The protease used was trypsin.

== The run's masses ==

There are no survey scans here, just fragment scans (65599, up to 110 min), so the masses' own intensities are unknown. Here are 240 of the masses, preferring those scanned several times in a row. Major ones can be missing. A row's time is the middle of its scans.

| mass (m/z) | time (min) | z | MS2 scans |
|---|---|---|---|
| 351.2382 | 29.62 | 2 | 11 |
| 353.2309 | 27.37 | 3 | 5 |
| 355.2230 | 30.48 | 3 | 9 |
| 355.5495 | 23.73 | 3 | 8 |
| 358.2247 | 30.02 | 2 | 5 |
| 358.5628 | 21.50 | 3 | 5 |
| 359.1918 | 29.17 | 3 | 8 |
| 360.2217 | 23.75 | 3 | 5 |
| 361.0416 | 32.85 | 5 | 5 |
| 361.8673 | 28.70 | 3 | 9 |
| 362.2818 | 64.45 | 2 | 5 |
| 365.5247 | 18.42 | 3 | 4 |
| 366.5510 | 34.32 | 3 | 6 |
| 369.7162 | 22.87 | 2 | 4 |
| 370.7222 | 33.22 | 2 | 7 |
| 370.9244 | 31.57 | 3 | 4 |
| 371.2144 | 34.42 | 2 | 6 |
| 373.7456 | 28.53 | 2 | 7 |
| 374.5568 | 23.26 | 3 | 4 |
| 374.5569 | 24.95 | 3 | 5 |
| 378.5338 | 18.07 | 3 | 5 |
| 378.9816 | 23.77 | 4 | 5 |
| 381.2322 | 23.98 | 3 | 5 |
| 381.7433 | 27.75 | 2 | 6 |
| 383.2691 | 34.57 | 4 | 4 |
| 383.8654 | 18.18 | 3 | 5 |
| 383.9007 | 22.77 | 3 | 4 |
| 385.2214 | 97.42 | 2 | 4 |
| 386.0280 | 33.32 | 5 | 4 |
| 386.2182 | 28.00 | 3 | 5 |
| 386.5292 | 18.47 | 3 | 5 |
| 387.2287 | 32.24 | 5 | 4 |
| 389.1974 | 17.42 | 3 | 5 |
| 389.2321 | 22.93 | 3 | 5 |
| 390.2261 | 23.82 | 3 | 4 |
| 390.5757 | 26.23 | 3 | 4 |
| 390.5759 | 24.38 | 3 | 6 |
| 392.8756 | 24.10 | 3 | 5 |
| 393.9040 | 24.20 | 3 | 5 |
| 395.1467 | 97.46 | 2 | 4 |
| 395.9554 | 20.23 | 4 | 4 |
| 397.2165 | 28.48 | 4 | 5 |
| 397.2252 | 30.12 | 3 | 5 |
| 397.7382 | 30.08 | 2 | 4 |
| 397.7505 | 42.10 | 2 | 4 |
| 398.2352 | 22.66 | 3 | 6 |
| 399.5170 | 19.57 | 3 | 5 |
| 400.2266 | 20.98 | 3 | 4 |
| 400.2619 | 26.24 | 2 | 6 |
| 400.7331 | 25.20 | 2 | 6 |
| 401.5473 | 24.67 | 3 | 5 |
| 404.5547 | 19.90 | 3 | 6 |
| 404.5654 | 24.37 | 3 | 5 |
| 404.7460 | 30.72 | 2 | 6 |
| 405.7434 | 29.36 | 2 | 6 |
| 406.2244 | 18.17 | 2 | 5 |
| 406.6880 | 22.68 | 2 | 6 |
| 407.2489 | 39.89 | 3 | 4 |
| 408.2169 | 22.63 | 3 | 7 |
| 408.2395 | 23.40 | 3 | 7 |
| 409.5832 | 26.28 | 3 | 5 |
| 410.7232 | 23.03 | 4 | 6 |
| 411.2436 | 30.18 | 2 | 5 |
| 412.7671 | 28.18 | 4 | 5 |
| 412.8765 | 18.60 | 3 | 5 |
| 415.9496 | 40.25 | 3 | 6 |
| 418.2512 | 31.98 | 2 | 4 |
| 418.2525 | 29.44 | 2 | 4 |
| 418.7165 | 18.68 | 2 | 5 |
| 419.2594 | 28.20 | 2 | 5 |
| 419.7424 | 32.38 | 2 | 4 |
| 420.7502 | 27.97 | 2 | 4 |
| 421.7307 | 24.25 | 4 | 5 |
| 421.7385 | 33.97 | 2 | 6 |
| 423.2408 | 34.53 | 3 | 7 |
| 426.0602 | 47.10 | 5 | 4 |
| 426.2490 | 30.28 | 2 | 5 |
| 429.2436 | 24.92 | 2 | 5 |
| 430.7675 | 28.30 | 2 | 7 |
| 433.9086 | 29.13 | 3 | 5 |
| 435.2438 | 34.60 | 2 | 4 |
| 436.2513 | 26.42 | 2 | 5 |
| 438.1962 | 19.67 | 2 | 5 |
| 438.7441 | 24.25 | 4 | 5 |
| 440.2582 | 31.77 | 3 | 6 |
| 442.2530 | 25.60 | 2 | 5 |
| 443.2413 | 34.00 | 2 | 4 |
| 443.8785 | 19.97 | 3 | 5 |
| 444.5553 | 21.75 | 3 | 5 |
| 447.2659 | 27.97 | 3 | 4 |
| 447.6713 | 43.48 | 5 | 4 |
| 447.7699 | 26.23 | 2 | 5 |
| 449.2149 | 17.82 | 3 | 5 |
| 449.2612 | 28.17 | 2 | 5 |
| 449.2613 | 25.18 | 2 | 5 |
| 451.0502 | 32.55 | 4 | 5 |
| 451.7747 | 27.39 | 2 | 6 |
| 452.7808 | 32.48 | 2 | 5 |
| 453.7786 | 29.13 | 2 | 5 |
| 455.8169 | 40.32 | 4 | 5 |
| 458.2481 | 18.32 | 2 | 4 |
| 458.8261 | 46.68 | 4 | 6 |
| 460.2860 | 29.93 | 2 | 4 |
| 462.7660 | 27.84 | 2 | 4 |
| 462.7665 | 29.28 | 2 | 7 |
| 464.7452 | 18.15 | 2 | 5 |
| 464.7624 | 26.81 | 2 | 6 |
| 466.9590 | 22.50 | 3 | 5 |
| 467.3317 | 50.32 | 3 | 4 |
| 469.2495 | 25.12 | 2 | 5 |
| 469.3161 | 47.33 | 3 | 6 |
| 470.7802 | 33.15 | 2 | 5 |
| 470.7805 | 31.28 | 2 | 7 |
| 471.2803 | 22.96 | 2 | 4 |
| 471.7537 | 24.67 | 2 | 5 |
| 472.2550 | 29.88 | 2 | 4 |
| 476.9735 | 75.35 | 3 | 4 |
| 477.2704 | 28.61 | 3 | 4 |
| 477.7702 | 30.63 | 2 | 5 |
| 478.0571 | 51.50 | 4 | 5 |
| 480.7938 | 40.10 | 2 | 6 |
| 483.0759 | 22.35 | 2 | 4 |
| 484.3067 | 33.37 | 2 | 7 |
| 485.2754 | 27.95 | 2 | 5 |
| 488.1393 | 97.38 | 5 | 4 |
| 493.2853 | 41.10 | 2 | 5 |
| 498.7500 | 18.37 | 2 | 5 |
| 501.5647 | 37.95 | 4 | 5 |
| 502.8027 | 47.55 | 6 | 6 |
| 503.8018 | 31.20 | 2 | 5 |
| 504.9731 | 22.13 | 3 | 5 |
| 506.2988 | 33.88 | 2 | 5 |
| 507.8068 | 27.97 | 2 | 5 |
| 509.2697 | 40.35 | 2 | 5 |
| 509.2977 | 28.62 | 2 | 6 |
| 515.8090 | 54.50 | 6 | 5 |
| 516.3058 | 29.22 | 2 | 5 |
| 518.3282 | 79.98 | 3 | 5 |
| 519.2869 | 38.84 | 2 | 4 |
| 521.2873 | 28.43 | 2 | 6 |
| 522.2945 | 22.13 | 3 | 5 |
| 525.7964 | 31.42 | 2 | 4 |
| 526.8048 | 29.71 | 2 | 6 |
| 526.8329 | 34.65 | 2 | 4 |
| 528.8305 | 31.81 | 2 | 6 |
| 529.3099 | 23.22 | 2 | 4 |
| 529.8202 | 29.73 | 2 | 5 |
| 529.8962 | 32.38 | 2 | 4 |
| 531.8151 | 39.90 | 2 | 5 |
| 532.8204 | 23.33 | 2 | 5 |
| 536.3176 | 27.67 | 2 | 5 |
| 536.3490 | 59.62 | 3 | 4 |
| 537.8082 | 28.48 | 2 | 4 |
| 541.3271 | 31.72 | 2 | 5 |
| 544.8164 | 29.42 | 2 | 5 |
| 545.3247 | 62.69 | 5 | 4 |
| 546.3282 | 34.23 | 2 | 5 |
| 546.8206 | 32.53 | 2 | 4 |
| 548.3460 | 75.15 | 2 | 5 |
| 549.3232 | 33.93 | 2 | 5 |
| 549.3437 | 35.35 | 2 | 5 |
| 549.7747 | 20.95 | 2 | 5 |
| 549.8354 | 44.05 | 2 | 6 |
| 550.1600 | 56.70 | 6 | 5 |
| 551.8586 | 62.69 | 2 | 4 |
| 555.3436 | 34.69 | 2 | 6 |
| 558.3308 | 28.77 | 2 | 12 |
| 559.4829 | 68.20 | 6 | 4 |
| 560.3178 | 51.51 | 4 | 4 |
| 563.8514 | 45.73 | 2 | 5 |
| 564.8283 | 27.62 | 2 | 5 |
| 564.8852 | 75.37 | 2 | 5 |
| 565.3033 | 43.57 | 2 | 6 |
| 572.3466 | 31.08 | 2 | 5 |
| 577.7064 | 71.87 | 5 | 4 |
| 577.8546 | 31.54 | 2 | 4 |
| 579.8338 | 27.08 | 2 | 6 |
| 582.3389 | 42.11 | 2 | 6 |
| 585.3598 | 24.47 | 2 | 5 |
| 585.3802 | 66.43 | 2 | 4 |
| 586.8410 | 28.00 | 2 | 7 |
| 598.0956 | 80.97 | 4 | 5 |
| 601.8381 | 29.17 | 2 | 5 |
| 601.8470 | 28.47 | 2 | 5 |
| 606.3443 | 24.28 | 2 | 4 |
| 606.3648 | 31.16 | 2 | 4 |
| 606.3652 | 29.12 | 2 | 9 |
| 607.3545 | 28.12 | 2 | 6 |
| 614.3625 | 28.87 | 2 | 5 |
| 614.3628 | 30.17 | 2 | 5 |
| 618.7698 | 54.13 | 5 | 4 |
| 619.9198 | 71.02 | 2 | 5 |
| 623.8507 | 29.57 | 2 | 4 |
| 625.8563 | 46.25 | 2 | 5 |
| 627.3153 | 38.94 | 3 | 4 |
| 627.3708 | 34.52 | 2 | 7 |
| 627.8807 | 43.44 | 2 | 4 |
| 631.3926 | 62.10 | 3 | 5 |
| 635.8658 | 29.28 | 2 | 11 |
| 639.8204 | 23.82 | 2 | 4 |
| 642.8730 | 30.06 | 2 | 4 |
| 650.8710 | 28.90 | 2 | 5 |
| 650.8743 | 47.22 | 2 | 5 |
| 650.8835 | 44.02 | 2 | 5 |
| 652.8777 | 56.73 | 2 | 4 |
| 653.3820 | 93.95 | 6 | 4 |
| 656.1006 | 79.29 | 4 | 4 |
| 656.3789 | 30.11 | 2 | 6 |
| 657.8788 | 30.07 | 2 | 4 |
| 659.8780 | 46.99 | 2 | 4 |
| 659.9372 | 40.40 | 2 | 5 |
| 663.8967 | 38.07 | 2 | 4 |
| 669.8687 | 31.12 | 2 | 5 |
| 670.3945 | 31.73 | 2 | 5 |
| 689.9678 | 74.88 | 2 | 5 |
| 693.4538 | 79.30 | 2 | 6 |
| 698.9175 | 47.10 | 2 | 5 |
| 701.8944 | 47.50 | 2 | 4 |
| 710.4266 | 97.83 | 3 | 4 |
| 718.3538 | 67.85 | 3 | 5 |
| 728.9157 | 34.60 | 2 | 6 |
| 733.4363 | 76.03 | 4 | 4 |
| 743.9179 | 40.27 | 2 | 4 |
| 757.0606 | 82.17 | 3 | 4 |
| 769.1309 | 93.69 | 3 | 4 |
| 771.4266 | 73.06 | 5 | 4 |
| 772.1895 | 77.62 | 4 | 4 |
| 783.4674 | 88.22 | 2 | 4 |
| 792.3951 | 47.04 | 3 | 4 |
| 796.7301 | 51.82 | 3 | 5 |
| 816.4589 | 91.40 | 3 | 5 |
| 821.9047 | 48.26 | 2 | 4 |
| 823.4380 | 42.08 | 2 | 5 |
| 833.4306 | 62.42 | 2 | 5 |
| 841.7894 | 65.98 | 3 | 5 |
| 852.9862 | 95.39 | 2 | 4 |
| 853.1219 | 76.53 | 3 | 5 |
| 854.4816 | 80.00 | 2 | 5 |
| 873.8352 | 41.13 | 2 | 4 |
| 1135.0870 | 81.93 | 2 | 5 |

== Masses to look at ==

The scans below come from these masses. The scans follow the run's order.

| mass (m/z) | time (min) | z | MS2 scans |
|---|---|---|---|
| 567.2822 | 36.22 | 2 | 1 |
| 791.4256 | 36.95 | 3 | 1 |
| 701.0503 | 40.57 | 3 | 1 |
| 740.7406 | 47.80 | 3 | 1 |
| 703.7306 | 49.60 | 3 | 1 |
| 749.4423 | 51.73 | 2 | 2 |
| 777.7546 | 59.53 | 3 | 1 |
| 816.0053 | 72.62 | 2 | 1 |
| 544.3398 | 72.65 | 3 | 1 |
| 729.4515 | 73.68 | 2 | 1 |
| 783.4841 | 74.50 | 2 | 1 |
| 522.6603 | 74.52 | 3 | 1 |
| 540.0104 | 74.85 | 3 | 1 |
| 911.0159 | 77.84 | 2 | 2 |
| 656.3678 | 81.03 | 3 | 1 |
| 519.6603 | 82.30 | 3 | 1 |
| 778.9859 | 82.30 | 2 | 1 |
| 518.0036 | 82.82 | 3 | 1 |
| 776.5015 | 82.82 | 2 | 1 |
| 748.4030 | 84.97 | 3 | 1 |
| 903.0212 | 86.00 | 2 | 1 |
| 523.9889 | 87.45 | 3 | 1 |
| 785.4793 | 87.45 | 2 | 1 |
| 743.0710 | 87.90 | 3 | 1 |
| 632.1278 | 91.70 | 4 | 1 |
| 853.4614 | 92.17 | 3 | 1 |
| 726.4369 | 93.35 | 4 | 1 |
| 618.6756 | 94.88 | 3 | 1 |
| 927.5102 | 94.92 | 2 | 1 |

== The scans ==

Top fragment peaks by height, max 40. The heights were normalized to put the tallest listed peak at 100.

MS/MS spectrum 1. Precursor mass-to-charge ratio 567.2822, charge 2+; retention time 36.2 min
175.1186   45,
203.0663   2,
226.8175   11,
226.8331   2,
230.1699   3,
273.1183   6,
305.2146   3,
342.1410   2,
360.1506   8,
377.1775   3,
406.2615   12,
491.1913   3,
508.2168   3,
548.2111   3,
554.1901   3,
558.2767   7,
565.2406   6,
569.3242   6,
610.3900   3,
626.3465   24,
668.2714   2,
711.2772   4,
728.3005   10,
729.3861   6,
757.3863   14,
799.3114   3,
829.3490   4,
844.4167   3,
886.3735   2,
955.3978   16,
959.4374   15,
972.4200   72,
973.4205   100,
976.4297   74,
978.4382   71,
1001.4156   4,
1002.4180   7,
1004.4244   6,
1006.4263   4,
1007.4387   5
Explained peaks: 175.1186 [y1], 377.1775 [y3], 508.2168 [y4], 565.2406 [y5], 728.3005 [y6], 406.2615 [b1], 569.3242 [b2], 626.3465 [b3], 757.3863 [b4], 844.4167 [b5], 959.4374 [b6], 273.1183 [y2-NH3], 360.1506 [y3-NH3], 491.1913 [y4-NH3], 548.2111 [y5-NH3], 711.2772 [y6-NH3], 729.3861 [a4], 558.2767 [precursor-H2O++], 305.2146 [tag ion]
Hits:
- [TMTpro]-TYGMSDR (99%)

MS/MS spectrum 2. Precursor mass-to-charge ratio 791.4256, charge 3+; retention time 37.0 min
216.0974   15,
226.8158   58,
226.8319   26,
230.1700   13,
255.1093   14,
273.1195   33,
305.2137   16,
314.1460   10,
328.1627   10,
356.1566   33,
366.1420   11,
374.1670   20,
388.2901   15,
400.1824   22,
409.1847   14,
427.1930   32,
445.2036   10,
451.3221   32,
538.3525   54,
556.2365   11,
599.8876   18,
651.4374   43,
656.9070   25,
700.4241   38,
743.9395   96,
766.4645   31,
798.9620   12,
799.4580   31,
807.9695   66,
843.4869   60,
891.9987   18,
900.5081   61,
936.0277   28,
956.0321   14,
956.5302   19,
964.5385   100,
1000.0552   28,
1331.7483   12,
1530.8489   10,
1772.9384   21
Explained peaks: 451.3221 [y1], 538.3525 [y2], 651.4374 [y3], 766.4645 [y4], 599.8876 [y5++], 656.9070 [y6++], 700.4241 [y7++], 743.9395 [y8++], 807.9695 [y9++], 843.4869 [y10++], 900.5081 [y11++], 936.0277 [y12++], 964.5385 [y13++], 1000.0552 [y14++], 273.1195 [b3], 374.1670 [b4], 445.2036 [b5], 798.9620 [y9-H2O++], 799.4580 [y9-NH3++], 891.9987 [y11-NH3++], 956.0321 [y13-NH3++], 255.1093 [b3-H2O], 356.1566 [b4-H2O], 427.1930 [b5-H2O], 556.2365 [b7-NH3], 216.0974 [int NT], 314.1460 [int NAQ], 305.2137 [tag ion], 956.5302 [y13-NH3++ iso1]
Hits:
- TGNTAGANAQSSNK[TMTpro]DLSK[TMTpro] (99%)

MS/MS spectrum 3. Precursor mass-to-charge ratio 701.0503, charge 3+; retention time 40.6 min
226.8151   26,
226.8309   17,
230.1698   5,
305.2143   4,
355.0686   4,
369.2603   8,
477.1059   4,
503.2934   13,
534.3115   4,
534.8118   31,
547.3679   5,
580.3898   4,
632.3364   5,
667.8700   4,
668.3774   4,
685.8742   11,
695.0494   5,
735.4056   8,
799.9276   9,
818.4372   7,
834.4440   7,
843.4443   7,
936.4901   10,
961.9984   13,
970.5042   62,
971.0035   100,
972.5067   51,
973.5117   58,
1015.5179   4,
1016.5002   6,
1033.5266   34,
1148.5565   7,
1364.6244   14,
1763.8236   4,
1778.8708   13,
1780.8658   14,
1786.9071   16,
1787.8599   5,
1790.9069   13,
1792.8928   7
Explained peaks: 503.2934 [y4], 632.3364 [y5], 818.4372 [y7], 1033.5266 [y9], 1148.5565 [y10], 1364.6244 [y12], 369.2603 [b1++], 534.8118 [b4++], 685.8742 [b7++], 735.4056 [b8++], 799.9276 [b9++], 843.4443 [b10++], 1015.5179 [y9-H2O], 1016.5002 [y9-NH3], 834.4440 [b10-H2O++], 695.0494 [precursor-H2O+++], 305.2143 [tag ion]
Hits:
- [TMTpro]-K[TMTpro]SEDQSSVESLQR (99%)

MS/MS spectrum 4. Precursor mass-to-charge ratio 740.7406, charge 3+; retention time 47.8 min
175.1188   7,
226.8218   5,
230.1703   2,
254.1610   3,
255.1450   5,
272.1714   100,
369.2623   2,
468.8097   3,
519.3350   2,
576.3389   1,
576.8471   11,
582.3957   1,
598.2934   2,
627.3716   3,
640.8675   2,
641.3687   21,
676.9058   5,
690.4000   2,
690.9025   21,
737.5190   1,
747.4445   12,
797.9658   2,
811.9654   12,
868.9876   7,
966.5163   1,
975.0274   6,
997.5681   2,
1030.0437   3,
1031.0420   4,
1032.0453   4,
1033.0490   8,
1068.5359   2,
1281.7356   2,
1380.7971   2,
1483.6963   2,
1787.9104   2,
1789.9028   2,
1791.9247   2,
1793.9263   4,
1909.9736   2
Explained peaks: 175.1188 [y1], 272.1714 [y2], 598.2934 [y5], 1068.5359 [y9], 1483.6963 [y13], 737.5190 [b1], 369.2623 [b1++], 468.8097 [b3++], 519.3350 [b4++], 576.8471 [b5++], 1281.7356 [b6], 641.3687 [b6++], 1380.7971 [b7], 690.9025 [b7++], 747.4445 [b8++], 811.9654 [b9++], 868.9876 [b10++], 975.0274 [b12++], 254.1610 [y2-H2O], 255.1450 [y2-NH3], 966.5163 [b12-NH3++]
Hits:
- [TMTpro]-K[TMTpro]AQTDEVLENPDPR (99%)

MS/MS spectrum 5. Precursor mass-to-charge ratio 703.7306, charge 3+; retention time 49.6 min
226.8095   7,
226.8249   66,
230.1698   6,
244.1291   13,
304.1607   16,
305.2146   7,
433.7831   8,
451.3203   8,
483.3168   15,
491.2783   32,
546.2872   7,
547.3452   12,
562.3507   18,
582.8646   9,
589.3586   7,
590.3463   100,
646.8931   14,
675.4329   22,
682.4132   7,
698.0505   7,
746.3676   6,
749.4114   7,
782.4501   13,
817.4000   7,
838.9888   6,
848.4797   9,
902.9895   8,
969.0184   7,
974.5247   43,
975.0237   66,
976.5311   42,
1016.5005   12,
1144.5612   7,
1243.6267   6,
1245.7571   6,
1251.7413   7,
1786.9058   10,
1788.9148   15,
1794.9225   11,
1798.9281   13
Explained peaks: 304.1607 [y2], 546.2872 [y4], 746.3676 [y6], 817.4000 [y7], 1016.5005 [y9], 1144.5612 [y10], 1243.6267 [y11], 433.7831 [b2++], 483.3168 [b3++], 547.3452 [b4++], 582.8646 [b5++], 646.8931 [b6++], 682.4132 [b7++], 782.4501 [b9++], 838.9888 [b10++], 698.0505 [precursor-NH3+++], 305.2146 [tag ion]
Hits:
- [TMTpro]-EK[TMTpro]VQAQAAELEER (99%)

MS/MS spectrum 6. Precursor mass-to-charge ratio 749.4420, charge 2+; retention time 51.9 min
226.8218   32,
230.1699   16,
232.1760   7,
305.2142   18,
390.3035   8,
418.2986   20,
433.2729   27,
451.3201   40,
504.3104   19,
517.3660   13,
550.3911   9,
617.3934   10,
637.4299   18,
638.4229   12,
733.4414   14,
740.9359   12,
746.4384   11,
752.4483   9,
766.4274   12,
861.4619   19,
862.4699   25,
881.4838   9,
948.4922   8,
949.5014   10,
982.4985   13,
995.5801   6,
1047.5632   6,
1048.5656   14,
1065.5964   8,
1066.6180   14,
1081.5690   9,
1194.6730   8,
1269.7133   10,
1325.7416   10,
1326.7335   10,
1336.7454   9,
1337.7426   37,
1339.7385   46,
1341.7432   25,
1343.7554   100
Explained peaks: 451.3201 [y1], 550.3911 [y2], 752.4483 [y4], 881.4838 [y5], 433.2729 [b1], 504.3104 [b2], 617.3934 [b3], 746.4384 [b4], 861.4619 [b5], 948.4922 [b6], 1047.5632 [b7], 740.9359 [precursor-NH3++], 305.2142 [tag ion]
Hits:
- [TMTpro]-QALEDSVK[TMTpro] (99%)

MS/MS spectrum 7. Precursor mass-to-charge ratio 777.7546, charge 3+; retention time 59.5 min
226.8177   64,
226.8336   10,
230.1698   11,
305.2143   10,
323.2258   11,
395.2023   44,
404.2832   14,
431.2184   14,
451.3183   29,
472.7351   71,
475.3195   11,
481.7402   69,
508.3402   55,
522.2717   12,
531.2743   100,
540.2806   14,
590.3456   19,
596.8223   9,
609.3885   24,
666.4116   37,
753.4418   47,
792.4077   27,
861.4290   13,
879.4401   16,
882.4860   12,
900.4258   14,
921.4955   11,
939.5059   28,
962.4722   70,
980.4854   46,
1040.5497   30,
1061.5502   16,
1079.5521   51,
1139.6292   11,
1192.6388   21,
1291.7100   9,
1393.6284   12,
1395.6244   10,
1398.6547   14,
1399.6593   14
Explained peaks: 451.3183 [y1], 508.3402 [y2], 609.3885 [y3], 666.4116 [y4], 753.4418 [y5], 882.4860 [y6], 939.5059 [y7], 1040.5497 [y8], 1139.6292 [y9], 404.2832 [b1], 475.3195 [b2], 590.3456 [b3], 792.4077 [b5], 879.4401 [b6], 980.4854 [b7], 1079.5521 [b8], 1192.6388 [b9], 1291.7100 [b10], 921.4955 [y7-H2O], 861.4290 [b6-H2O], 962.4722 [b7-H2O], 1061.5502 [b8-H2O], 305.2143 [tag ion]
Hits:
- [TMTpro]-VADSDSTVLVTGESGTGK[TMTpro] (99%)

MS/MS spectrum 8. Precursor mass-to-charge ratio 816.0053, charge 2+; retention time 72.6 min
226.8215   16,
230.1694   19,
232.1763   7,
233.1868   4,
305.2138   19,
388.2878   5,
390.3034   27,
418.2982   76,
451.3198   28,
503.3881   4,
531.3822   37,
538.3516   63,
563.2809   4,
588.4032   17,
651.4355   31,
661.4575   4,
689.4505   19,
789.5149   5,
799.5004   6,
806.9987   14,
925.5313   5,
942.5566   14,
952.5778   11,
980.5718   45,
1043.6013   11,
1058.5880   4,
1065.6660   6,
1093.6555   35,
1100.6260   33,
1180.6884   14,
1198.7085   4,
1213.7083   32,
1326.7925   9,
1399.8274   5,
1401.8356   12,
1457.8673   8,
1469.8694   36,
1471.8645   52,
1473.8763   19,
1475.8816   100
Explained peaks: 451.3198 [y1], 538.3516 [y2], 651.4355 [y3], 942.5566 [y5], 1043.6013 [y6], 1100.6260 [y7], 1213.7083 [y8], 418.2982 [b1], 531.3822 [b2], 588.4032 [b3], 689.4505 [b4], 980.5718 [b6], 1093.6555 [b7], 1180.6884 [b8], 925.5313 [y5-NH3], 799.5004 [b5-H2O], 390.3034 [a1], 503.3881 [a2], 661.4575 [a4], 952.5778 [a6], 1065.6660 [a7], 806.9987 [precursor-H2O++], 305.2138 [tag ion]
Hits:
- [TMTpro]-LLGTQYISK[TMTpro] (99%)

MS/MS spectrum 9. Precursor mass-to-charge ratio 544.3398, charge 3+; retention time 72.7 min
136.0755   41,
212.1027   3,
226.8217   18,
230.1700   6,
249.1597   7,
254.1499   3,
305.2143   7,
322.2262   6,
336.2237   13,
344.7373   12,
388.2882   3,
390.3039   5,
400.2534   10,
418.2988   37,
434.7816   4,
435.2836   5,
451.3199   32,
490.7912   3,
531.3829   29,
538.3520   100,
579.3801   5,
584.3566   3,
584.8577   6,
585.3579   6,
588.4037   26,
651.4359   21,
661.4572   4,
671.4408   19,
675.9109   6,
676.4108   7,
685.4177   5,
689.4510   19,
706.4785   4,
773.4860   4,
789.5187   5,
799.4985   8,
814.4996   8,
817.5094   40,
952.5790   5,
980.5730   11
The same neutral mass as scan 8, at another charge and at about the same time. Shared peaks include that scan's b1, b2, b3, b4, b6, y1, y2 and y3.
Explained peaks: 451.3199 [y1], 538.3520 [y2], 651.4359 [y3], 814.4996 [y4], 418.2988 [b1], 531.3829 [b2], 588.4037 [b3], 689.4510 [b4], 817.5094 [b5], 980.5730 [b6], 671.4408 [b4-H2O], 799.4985 [b5-H2O], 390.3039 [a1], 661.4572 [a4], 789.5187 [a5], 952.5790 [a6], 136.0755 [Imm-Y], 305.2143 [tag ion]
Hits:
- [TMTpro]-LLGTQYISK[TMTpro] (99%)

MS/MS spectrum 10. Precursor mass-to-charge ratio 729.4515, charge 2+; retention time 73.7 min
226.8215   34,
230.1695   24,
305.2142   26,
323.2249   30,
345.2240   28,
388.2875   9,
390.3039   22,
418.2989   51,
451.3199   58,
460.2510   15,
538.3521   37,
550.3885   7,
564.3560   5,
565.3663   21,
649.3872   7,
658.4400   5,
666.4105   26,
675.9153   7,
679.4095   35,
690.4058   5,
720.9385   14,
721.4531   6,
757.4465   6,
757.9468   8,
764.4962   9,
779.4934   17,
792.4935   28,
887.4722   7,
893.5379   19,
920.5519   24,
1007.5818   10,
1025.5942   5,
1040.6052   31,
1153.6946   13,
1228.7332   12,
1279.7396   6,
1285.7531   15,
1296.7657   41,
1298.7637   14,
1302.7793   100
Explained peaks: 451.3199 [y1], 538.3521 [y2], 666.4105 [y3], 779.4934 [y4], 893.5379 [y5], 1040.6052 [y6], 418.2989 [b1], 565.3663 [b2], 679.4095 [b3], 792.4935 [b4], 920.5519 [b5], 1007.5818 [b6], 649.3872 [y3-NH3], 390.3039 [a1], 764.4962 [a4], 720.9385 [precursor-NH3++], 305.2142 [tag ion]
Hits:
- [TMTpro]-LFNLQSK[TMTpro] (99%)

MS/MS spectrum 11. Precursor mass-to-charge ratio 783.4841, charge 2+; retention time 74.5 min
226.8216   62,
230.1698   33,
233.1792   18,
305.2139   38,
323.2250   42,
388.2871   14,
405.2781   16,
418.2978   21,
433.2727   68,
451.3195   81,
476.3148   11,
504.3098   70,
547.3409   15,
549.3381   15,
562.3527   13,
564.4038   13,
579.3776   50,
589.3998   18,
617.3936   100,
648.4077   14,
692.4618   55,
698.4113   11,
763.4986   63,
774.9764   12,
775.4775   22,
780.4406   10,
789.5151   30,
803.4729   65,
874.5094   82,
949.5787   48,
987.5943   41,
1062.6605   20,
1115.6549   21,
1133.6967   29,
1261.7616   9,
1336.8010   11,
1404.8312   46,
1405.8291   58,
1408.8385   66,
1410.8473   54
Explained peaks: 451.3195 [y1], 579.3776 [y2], 692.4618 [y3], 763.4986 [y4], 949.5787 [y5], 1062.6605 [y6], 1133.6967 [y7], 433.2727 [b1], 504.3098 [b2], 617.3936 [b3], 803.4729 [b4], 874.5094 [b5], 987.5943 [b6], 1115.6549 [b7], 562.3527 [y2-NH3], 405.2781 [a1], 476.3148 [a2], 589.3998 [a3], 775.4775 [a4], 774.9764 [precursor-NH3++], 305.2139 [tag ion]
Hits:
- [TMTpro]-QALWALQK[TMTpro] (99%)

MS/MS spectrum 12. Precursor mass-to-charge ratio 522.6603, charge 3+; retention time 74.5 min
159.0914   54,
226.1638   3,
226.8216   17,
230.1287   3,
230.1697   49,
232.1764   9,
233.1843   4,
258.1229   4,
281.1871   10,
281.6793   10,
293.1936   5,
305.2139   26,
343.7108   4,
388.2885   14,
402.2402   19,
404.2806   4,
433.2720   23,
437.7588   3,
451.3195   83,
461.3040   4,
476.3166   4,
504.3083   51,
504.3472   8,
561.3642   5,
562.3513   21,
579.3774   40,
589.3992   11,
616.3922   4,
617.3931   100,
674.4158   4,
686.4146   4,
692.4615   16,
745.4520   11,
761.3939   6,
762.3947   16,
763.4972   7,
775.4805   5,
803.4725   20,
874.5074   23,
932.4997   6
Same neutral mass as scan 11, in a different charge state and at about the same time. Recurring here: scan 11's b2, b3, b4, b5, y1, y2, y3 and y4.
Explained peaks: 451.3195 [y1], 226.1638 [y1++], 579.3774 [y2], 692.4615 [y3], 763.4972 [y4], 433.2720 [b1], 504.3083 [b2], 617.3931 [b3], 803.4725 [b4], 874.5074 [b5], 561.3642 [y2-H2O], 562.3513 [y2-NH3], 281.6793 [y2-NH3++], 476.3166 [a2], 589.3992 [a3], 775.4805 [a4], 230.1287 [int WA-CO], 258.1229 [int WA], 159.0914 [Imm-W], 305.2139 [tag ion]
Hits:
- [TMTpro]-QALWALQK[TMTpro] (99%)

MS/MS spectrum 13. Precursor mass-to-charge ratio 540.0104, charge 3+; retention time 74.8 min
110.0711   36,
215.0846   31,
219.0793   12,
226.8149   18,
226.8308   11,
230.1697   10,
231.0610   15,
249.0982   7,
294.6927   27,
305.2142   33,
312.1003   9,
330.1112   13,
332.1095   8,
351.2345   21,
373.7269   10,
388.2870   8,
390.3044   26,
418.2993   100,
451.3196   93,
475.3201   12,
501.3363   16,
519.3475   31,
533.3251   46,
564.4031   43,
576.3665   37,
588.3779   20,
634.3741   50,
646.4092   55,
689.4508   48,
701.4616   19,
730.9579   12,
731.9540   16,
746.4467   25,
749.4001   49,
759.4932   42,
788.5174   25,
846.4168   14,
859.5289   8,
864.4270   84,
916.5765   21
Explained peaks: 451.3196 [y1], 588.3779 [y2], 294.6927 [y2++], 746.4467 [y4], 373.7269 [y4++], 859.5289 [y5], 418.2993 [b1], 533.3251 [b2], 646.4092 [b3], 759.4932 [b4], 390.3044 [a1], 110.0711 [Imm-H], 305.2142 [tag ion]
Hits:
- [TMTpro]-IDILIGTHK[TMTpro] (99%)

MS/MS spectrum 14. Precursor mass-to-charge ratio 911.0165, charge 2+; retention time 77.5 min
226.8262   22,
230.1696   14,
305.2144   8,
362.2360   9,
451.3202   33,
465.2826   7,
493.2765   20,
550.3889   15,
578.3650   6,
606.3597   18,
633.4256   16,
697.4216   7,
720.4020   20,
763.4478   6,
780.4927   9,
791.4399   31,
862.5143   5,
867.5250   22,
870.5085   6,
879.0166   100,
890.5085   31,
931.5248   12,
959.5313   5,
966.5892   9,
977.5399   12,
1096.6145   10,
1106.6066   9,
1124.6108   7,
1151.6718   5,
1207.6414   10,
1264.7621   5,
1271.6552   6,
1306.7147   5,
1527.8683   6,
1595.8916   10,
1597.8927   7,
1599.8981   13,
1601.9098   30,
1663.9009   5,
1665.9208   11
Explained peaks: 451.3202 [y1], 550.3889 [y2], 697.4216 [y3], 931.5248 [y5], 362.2360 [b1], 493.2765 [b2], 606.3597 [b3], 720.4020 [b4], 791.4399 [b5], 890.5085 [b6], 977.5399 [b7], 1124.6108 [b8], 1271.6552 [b9], 633.4256 [y3-CH4SO], 780.4927 [y4-CH4SO], 867.5250 [y5-CH4SO], 966.5892 [y6-CH4SO], 1151.6718 [y8-CH4SO], 1264.7621 [y9-CH4SO], 959.5313 [b7-H2O], 1106.6066 [b8-H2O], 1207.6414 [b9-CH4SO], 1306.7147 [b10-CH4SO], 465.2826 [a2], 578.3650 [a3], 763.4478 [a5], 862.5143 [a6], 1096.6145 [a8], 879.0166 [precursor-CH4SO++], 305.2144 [tag ion]
Hits:
- [TMTpro]-GMINAVSFM[Oxidation]VK[TMTpro] (99%)

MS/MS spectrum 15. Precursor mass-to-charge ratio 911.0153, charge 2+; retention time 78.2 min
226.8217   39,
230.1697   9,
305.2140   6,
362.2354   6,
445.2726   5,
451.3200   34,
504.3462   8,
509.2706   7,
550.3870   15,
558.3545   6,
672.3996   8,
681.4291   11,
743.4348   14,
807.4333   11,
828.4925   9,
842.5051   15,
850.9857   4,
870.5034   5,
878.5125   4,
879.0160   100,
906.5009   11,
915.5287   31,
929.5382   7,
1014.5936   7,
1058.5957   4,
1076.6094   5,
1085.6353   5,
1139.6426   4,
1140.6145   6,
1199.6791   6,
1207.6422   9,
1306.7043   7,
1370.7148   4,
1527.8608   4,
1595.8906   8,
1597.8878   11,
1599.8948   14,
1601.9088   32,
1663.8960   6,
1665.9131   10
Same precursor as scan 14. A modification may sit on another residue here, which would move the fragments between the two sites. Recurring here: that scan's b1, y1 and y2.
Explained peaks: 451.3200 [y1], 550.3870 [y2], 681.4291 [y3], 828.4925 [y4], 915.5287 [y5], 1014.5936 [y6], 1085.6353 [y7], 1199.6791 [y8], 362.2354 [b1], 509.2706 [b2], 807.4333 [b5], 906.5009 [b6], 1140.6145 [b8], 1370.7148 [b10], 445.2726 [b2-CH4SO], 558.3545 [b3-CH4SO], 672.3996 [b4-CH4SO], 743.4348 [b5-CH4SO], 842.5051 [b6-CH4SO], 929.5382 [b7-CH4SO], 1076.6094 [b8-CH4SO], 1207.6422 [b9-CH4SO], 878.5125 [a6], 879.0160 [precursor-CH4SO++], 305.2140 [tag ion]
Hits:
- [TMTpro]-GM[Oxidation]INAVSFMVK[TMTpro] (99%)

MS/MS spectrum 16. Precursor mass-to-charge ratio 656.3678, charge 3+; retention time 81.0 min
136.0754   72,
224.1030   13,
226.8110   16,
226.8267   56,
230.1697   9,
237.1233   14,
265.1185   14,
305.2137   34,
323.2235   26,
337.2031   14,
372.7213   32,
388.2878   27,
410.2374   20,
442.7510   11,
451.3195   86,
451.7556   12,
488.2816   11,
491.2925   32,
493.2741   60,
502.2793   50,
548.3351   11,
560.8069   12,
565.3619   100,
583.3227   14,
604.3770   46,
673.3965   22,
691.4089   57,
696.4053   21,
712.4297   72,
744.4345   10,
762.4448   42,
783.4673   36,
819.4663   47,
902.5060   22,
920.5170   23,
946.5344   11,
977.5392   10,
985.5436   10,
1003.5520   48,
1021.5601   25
Explained peaks: 451.3195 [y1], 565.3619 [y2], 712.4297 [y3], 783.4673 [y4], 946.5344 [y5], 491.2925 [b1], 604.3770 [b2], 691.4089 [b3], 762.4448 [b4], 819.4663 [b5], 920.5170 [b6], 1021.5601 [b7], 548.3351 [y2-NH3], 673.3965 [b3-H2O], 744.4345 [b4-H2O], 902.5060 [b6-H2O], 1003.5520 [b7-H2O], 237.1233 [int TY-CO], 265.1185 [int TY], 136.0754 [Imm-Y], 305.2137 [tag ion]
Hits:
- [TMTpro]-WLSAGTTYAFNK[TMTpro] (99%)

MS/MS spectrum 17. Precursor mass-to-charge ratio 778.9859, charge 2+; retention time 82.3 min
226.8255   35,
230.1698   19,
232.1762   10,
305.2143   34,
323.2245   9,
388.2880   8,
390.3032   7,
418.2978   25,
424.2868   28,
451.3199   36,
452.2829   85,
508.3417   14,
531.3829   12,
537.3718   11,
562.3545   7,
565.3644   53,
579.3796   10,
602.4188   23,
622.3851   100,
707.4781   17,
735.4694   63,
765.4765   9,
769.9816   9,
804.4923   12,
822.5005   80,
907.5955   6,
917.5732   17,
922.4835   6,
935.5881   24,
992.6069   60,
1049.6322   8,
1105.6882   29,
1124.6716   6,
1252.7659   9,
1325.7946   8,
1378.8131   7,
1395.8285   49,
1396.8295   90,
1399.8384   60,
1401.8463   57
Explained peaks: 451.3199 [y1], 508.3417 [y2], 1105.6882 [y9], 452.2829 [b1], 565.3644 [b2], 622.3851 [b3], 735.4694 [b4], 822.5005 [b5], 935.5881 [b6], 992.6069 [b7], 1049.6322 [b8], 804.4923 [b5-H2O], 917.5732 [b6-H2O], 424.2868 [a1], 537.3718 [a2], 707.4781 [a4], 907.5955 [a6], 769.9816 [precursor-H2O++], 305.2143 [tag ion]
Hits:
- [TMTpro]-FIGLSLGGGK[TMTpro] (99%)

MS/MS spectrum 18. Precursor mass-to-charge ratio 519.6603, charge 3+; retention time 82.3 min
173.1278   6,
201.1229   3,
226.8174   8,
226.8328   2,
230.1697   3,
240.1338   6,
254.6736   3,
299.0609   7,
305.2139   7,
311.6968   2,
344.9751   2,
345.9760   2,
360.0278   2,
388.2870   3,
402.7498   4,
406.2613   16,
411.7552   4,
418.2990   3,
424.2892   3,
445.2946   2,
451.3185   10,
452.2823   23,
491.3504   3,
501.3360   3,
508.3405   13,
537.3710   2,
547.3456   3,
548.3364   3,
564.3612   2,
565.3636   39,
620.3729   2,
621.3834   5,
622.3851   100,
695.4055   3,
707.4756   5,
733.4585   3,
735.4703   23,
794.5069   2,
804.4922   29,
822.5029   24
Same neutral mass as scan 17, at another charge and at about the same time. The peaks in common include that scan's b1, b2, b3, b4, b5, y1 and y2.
Explained peaks: 451.3185 [y1], 508.3405 [y2], 254.6736 [y2++], 311.6968 [y4++], 411.7552 [y6++], 452.2823 [b1], 565.3636 [b2], 622.3851 [b3], 735.4703 [b4], 822.5029 [b5], 548.3364 [y3-NH3], 402.7498 [y6-H2O++], 804.4922 [b5-H2O], 424.2892 [a1], 537.3710 [a2], 707.4756 [a4], 794.5069 [a5], 173.1278 [int LS-CO], 201.1229 [int LS], 305.2139 [tag ion]
Hits:
- [TMTpro]-FIGLSLGGGK[TMTpro] (99%)

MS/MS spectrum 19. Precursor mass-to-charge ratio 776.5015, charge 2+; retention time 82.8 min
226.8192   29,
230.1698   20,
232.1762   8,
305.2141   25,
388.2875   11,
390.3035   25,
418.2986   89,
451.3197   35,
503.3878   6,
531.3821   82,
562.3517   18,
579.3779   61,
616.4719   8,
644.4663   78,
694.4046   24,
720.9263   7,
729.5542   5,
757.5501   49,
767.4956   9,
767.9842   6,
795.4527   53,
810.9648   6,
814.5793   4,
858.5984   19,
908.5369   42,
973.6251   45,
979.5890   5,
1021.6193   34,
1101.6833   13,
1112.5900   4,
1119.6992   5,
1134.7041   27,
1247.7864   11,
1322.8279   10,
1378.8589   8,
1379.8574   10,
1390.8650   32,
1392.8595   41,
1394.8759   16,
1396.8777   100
Explained peaks: 451.3197 [y1], 579.3779 [y2], 694.4046 [y3], 795.4527 [y4], 908.5369 [y5], 1021.6193 [y6], 1134.7041 [y7], 418.2986 [b1], 531.3821 [b2], 644.4663 [b3], 757.5501 [b4], 858.5984 [b5], 973.6251 [b6], 1101.6833 [b7], 562.3517 [y2-NH3], 390.3035 [a1], 503.3878 [a2], 616.4719 [a3], 729.5542 [a4], 767.4956 [precursor-H2O++], 767.9842 [precursor-NH3++], 305.2141 [tag ion]
Hits:
- [TMTpro]-LLLLTDQK[TMTpro] (99%)

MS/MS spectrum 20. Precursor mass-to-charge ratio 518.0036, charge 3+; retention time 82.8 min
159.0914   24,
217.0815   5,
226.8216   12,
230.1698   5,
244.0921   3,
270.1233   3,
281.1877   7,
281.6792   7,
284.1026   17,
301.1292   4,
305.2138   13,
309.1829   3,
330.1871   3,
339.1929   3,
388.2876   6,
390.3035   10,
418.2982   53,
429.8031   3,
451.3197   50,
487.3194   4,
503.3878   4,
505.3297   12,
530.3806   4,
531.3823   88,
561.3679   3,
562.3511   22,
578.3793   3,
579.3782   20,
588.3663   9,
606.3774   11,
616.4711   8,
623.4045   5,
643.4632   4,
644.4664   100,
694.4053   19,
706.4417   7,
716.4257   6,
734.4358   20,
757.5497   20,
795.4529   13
Same neutral mass as scan 19, in a different charge state and at about the same time. Recurring here: that scan's b1, b2, b3, b4, y1, y2, y3 and y4.
Explained peaks: 451.3197 [y1], 579.3782 [y2], 694.4053 [y3], 795.4529 [y4], 418.2982 [b1], 531.3823 [b2], 644.4664 [b3], 757.5497 [b4], 561.3679 [y2-H2O], 562.3511 [y2-NH3], 281.6792 [y2-NH3++], 339.1929 [y3-NH3++], 390.3035 [a1], 503.3878 [a2], 616.4711 [a3], 217.0815 [int TD], 244.0921 [int DQ], 305.2138 [tag ion]
Hits:
- [TMTpro]-LLLLTDQK[TMTpro] (99%)

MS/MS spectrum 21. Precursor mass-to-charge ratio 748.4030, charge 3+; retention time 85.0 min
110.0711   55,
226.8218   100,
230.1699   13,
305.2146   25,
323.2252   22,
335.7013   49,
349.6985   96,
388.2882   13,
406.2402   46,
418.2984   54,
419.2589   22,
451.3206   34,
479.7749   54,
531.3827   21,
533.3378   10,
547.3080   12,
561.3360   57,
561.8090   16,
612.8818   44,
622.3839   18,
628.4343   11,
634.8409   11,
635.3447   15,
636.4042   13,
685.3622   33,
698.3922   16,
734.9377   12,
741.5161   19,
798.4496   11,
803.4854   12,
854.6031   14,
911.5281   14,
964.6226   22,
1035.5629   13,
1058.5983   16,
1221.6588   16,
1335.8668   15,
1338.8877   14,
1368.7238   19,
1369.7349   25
Explained peaks: 561.8090 [y9++], 561.3360 [b3], 698.3922 [b4], 349.6985 [b4++], 406.2402 [b5++], 479.7749 [b6++], 634.8409 [b8++], 685.3622 [y6-CH4SO], 798.4496 [y7-CH4SO], 911.5281 [y8-CH4SO], 1058.5983 [y9-CH4SO], 1221.6588 [y10-CH4SO], 1368.7238 [y11-CH4SO], 533.3378 [a3], 110.0711 [Imm-H], 305.2146 [tag ion], 635.3447 [b8++ iso1], 1369.7349 [y11-CH4SO iso1]
Hits:
- [TMTpro]-ANAHIFYFLLPTM[Oxidation]QTR (90%)

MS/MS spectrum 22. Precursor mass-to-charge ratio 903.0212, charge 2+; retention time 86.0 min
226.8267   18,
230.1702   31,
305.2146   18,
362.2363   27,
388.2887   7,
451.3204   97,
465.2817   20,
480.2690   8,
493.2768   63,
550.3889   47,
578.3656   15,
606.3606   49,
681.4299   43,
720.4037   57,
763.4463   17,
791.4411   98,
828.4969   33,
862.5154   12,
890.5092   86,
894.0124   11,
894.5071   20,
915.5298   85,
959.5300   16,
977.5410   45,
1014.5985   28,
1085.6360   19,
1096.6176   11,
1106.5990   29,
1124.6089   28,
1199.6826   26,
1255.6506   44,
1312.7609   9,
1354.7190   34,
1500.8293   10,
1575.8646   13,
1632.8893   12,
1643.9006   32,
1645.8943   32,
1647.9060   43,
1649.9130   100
Compared with scan 15, the neutral mass is about 15.99 Da lighter. Recurring here: scan 15's y1, y2, y3, y4, y5, y6, y7 and y8. Shifted by that mass: that scan's b2 to 493.2768, b5 to 791.4411, b6 to 890.5092, b8 to 1124.6089, b10 to 1354.7190.
Explained peaks: 451.3204 [y1], 550.3889 [y2], 681.4299 [y3], 828.4969 [y4], 915.5298 [y5], 1014.5985 [y6], 1085.6360 [y7], 1199.6826 [y8], 1312.7609 [y9], 362.2363 [b1], 493.2768 [b2], 606.3606 [b3], 720.4037 [b4], 791.4411 [b5], 890.5092 [b6], 977.5410 [b7], 1124.6089 [b8], 1255.6506 [b9], 1354.7190 [b10], 959.5300 [b7-H2O], 1106.5990 [b8-H2O], 465.2817 [a2], 578.3656 [a3], 763.4463 [a5], 862.5154 [a6], 1096.6176 [a8], 894.0124 [precursor-H2O++], 894.5071 [precursor-NH3++], 305.2146 [tag ion]
Hits:
- [TMTpro]-GMINAVSFMVK[TMTpro] (99%)

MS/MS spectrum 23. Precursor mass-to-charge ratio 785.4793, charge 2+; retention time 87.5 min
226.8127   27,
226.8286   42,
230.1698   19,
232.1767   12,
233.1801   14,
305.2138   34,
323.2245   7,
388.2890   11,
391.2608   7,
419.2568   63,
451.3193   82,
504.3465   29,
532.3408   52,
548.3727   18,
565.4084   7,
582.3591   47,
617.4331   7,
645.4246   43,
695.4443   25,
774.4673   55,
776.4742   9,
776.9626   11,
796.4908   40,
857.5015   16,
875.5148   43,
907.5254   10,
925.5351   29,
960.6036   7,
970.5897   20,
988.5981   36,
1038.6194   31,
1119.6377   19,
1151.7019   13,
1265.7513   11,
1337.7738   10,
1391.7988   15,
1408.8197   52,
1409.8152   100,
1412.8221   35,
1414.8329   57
Explained peaks: 451.3193 [y1], 582.3591 [y2], 695.4443 [y3], 796.4908 [y4], 925.5351 [y5], 1038.6194 [y6], 1151.7019 [y7], 419.2568 [b1], 532.3408 [b2], 645.4246 [b3], 774.4673 [b4], 875.5148 [b5], 988.5981 [b6], 1119.6377 [b7], 907.5254 [y5-H2O], 857.5015 [b5-H2O], 970.5897 [b6-H2O], 391.2608 [a1], 504.3465 [a2], 617.4331 [a3], 960.6036 [a6], 776.4742 [precursor-H2O++], 776.9626 [precursor-NH3++], 305.2138 [tag ion]
Hits:
- [TMTpro]-NILETLMK[TMTpro] (99%)

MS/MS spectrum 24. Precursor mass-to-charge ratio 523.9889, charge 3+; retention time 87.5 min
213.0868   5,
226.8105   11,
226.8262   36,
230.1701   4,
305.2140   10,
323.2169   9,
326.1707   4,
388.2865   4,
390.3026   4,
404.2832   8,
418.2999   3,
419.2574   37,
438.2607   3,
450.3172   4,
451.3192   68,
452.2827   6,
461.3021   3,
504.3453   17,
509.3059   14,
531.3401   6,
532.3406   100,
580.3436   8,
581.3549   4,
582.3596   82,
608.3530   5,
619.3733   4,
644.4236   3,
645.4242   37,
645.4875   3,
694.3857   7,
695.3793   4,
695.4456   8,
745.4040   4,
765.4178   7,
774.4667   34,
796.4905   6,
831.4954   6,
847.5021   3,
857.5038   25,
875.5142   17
Same neutral mass as scan 23, at another charge and at about the same time. Shared peaks include that scan's b2, b3, b4, b5, y1, y2, y3 and y4.
Explained peaks: 451.3192 [y1], 582.3596 [y2], 695.4456 [y3], 796.4905 [y4], 419.2574 [b1], 532.3406 [b2], 645.4242 [b3], 774.4667 [b4], 875.5142 [b5], 857.5038 [b5-H2O], 504.3453 [a2], 305.2140 [tag ion]
Hits:
- [TMTpro]-NILETLMK[TMTpro] (99%)

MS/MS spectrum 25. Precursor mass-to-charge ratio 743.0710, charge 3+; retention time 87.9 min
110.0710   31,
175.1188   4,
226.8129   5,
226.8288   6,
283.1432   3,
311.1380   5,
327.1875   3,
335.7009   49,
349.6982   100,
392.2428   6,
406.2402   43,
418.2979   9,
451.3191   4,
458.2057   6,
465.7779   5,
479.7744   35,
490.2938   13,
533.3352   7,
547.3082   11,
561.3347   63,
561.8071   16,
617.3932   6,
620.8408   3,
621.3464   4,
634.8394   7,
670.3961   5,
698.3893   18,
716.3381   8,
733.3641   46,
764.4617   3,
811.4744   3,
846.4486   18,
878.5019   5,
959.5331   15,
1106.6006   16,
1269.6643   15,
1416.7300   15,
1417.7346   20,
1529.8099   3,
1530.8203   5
Relative to scan 21, this peptide measures about 16.00 Da lighter. The peaks in common include scan 21's b3, b4, b4++, b5++, b6++ and b8++.
Explained peaks: 175.1188 [y1], 733.3641 [y6], 846.4486 [y7], 959.5331 [y8], 1106.6006 [y9], 1269.6643 [y10], 1416.7300 [y11], 1529.8099 [y12], 490.2938 [b2], 561.3347 [b3], 698.3893 [b4], 349.6982 [b4++], 811.4744 [b5], 406.2402 [b5++], 479.7744 [b6++], 634.8394 [b8++], 716.3381 [y6-NH3], 533.3352 [a3], 670.3961 [a4], 283.1432 [int FY-CO], 311.1380 [int FY], 458.2057 [int FYF], 110.0710 [Imm-H], 1417.7346 [y11 iso1], 1530.8203 [y12 iso1]
Hits:
- [TMTpro]-ANAHIFYFLLPTMQTR (99%)

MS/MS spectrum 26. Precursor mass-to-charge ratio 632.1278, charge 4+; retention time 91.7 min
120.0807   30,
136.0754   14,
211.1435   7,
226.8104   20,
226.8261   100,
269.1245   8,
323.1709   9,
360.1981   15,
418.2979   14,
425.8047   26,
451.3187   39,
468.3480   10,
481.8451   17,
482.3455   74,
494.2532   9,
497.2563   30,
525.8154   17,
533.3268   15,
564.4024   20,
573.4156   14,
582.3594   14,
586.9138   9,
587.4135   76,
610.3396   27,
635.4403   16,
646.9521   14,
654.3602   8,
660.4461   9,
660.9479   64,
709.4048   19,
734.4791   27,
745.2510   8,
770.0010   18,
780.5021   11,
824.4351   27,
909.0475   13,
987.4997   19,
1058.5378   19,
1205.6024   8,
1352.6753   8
Explained peaks: 360.1981 [y3], 497.2563 [y4], 610.3396 [y5], 709.4048 [y6], 824.4351 [y7], 987.4997 [y8], 494.2532 [y8++], 1058.5378 [y9], 1205.6024 [y10], 1352.6753 [y11], 418.2979 [b1], 425.8047 [b2++], 482.3455 [b3++], 587.4135 [b5++], 660.9479 [b6++], 734.4791 [b7++], 770.0010 [b8++], 909.0475 [b10++], 211.1435 [int IP], 120.0807 [Imm-F], 136.0754 [Imm-Y]
Hits:
- [TMTpro]-LK[TMTpro]IPLFFAYDVLHGQR (99%)

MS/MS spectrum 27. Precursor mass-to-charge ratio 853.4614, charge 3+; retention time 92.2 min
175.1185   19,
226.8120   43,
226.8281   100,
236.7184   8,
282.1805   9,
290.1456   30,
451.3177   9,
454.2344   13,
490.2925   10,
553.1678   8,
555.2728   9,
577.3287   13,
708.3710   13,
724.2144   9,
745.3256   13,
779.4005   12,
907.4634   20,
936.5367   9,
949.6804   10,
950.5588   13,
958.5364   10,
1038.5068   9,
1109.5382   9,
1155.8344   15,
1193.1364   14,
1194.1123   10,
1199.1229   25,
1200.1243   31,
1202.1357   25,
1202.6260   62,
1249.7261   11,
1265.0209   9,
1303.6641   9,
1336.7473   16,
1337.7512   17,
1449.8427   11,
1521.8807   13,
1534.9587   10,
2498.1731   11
Explained peaks: 175.1185 [y1], 290.1456 [y2], 950.5588 [y5], 1249.7261 [y7], 1336.7473 [y8], 1449.8427 [y9], 490.2925 [b2], 577.3287 [b3], 708.3710 [b4], 779.4005 [b5], 907.4634 [b6], 1038.5068 [b7], 1109.5382 [b8], 1337.7512 [y8 iso1]
Hits:
- [TMTpro]-GQSMAQMALSWLLK[TMTpro]DDR (99%)

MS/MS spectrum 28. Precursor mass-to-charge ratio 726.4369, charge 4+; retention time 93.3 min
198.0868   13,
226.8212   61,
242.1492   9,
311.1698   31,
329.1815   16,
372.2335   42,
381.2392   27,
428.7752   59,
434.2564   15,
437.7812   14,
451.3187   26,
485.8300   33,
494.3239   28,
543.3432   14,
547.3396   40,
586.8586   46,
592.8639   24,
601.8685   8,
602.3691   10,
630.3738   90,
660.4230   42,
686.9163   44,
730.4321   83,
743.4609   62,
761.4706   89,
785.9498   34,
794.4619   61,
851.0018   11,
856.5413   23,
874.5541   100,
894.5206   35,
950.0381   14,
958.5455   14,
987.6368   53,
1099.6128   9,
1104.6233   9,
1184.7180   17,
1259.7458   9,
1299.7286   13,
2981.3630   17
Explained peaks: 451.3187 [y1], 485.8300 [y3++], 543.3432 [y4++], 586.8586 [y5++], 1259.7458 [y6], 630.3738 [y6++], 686.9163 [y7++], 730.4321 [y8++], 794.4619 [y9++], 851.0018 [y10++], 894.5206 [y11++], 958.5455 [y12++], 434.2564 [b1], 547.3396 [b2], 660.4230 [b3], 761.4706 [b4], 874.5541 [b5], 987.6368 [b6], 785.9498 [y9-NH3++], 950.0381 [y12-NH3++], 743.4609 [b4-H2O], 856.5413 [b5-H2O], 1184.7180 [b8-H2O], 242.1492 [int IQ], 311.1698 [int IQS-H2O], 329.1815 [int IQS]
Hits:
- [TMTpro]-EIITLIQSIQSISSDSK[TMTpro]K[TMTpro] (99%)

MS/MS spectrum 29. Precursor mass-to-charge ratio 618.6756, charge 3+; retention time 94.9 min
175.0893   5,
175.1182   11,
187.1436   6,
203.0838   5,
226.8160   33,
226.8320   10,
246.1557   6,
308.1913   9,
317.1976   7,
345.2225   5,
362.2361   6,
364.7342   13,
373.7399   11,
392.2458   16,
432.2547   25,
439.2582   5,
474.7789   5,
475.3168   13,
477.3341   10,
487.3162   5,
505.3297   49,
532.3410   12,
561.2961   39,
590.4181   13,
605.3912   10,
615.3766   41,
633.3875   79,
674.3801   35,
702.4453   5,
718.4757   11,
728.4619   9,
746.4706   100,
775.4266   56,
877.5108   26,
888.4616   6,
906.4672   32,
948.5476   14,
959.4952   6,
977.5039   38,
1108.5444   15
Explained peaks: 175.1182 [y1], 246.1557 [y2], 345.2225 [y3], 432.2547 [y4], 561.2961 [y5], 674.3801 [y6], 775.4266 [y7], 906.4672 [y8], 977.5039 [y9], 1108.5444 [y10], 362.2361 [b1], 475.3168 [b2], 532.3410 [b3], 633.3875 [b4], 746.4706 [b5], 877.5108 [b6], 948.5476 [b7], 888.4616 [y8-H2O], 959.4952 [y9-H2O], 615.3766 [b4-H2O], 728.4619 [b5-H2O], 605.3912 [a4], 718.4757 [a5], 175.0893 [int MA-CO], 203.0838 [int MA]
Hits:
- [TMTpro]-GLGTLMAMTLESVAR (99%)

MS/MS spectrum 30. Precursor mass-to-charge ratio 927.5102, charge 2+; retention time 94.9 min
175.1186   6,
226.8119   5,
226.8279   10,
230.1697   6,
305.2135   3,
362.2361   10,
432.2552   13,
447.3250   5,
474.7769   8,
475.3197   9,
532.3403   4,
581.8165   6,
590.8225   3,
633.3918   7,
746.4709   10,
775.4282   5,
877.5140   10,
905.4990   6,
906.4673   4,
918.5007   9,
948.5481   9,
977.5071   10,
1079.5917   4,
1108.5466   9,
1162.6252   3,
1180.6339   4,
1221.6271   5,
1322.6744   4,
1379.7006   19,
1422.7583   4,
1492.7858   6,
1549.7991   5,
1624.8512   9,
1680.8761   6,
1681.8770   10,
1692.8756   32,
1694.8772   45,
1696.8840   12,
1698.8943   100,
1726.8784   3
Same neutral mass as scan 29, in a different charge state and at about the same time. Shared peaks include scan 29's b6, b7, y1, y4, y7, y8, y9 and y10.
Explained peaks: 175.1186 [y1], 432.2552 [y4], 775.4282 [y7], 906.4673 [y8], 977.5071 [y9], 1108.5466 [y10], 1221.6271 [y11], 1322.6744 [y12], 1379.7006 [y13], 1492.7858 [y14], 362.2361 [b1], 475.3197 [b2], 532.3403 [b3], 633.3918 [b4], 746.4709 [b5], 877.5140 [b6], 948.5481 [b7], 1079.5917 [b8], 1180.6339 [b9], 1422.7583 [b11], 1162.6252 [b9-H2O], 447.3250 [a2], 918.5007 [precursor-H2O++], 305.2135 [tag ion]
Hits:
- [TMTpro]-GLGTLMAMTLESVAR (99%)

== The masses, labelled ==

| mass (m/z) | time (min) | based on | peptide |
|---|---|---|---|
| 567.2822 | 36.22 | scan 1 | [TMTpro]-TYGMSDR |
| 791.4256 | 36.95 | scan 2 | TGNTAGANAQSSNK[TMTpro]DLSK[TMTpro] |
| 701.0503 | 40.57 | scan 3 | [TMTpro]-K[TMTpro]SEDQSSVESLQR |
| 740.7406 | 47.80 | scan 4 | [TMTpro]-K[TMTpro]AQTDEVLENPDPR |
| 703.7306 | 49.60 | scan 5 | [TMTpro]-EK[TMTpro]VQAQAAELEER |
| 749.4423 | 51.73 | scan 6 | [TMTpro]-QALEDSVK[TMTpro] |
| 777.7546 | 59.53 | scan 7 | [TMTpro]-VADSDSTVLVTGESGTGK[TMTpro] |
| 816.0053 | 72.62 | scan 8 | [TMTpro]-LLGTQYISK[TMTpro] |
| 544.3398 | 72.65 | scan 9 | [TMTpro]-LLGTQYISK[TMTpro] |
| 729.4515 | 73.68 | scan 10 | [TMTpro]-LFNLQSK[TMTpro] |
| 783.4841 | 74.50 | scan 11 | [TMTpro]-QALWALQK[TMTpro] |
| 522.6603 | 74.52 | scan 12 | [TMTpro]-QALWALQK[TMTpro] |
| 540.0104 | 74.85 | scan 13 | [TMTpro]-IDILIGTHK[TMTpro] |
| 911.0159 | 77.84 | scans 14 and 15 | [TMTpro]-GMINAVSFM[Oxidation]VK[TMTpro] |
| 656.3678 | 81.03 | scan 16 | [TMTpro]-WLSAGTTYAFNK[TMTpro] |
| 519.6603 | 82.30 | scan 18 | [TMTpro]-FIGLSLGGGK[TMTpro] |
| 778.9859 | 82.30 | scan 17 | [TMTpro]-FIGLSLGGGK[TMTpro] |
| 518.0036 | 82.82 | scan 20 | [TMTpro]-LLLLTDQK[TMTpro] |
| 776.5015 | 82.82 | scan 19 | [TMTpro]-LLLLTDQK[TMTpro] |
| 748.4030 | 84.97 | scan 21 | [TMTpro]-ANAHIFYFLLPTM[Oxidation]QTR |
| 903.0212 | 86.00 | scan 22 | [TMTpro]-GMINAVSFMVK[TMTpro] |
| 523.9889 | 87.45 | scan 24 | [TMTpro]-NILETLMK[TMTpro] |
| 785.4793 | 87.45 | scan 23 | [TMTpro]-NILETLMK[TMTpro] |
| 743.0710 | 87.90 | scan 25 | [TMTpro]-ANAHIFYFLLPTMQTR |
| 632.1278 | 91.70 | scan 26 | [TMTpro]-LK[TMTpro]IPLFFAYDVLHGQR |
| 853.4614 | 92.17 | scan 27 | [TMTpro]-GQSMAQMALSWLLK[TMTpro]DDR |
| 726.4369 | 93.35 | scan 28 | [TMTpro]-EIITLIQSIQSISSDSK[TMTpro]K[TMTpro] |
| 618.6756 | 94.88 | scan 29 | [TMTpro]-GLGTLMAMTLESVAR |
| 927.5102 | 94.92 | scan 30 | [TMTpro]-GLGTLMAMTLESVAR |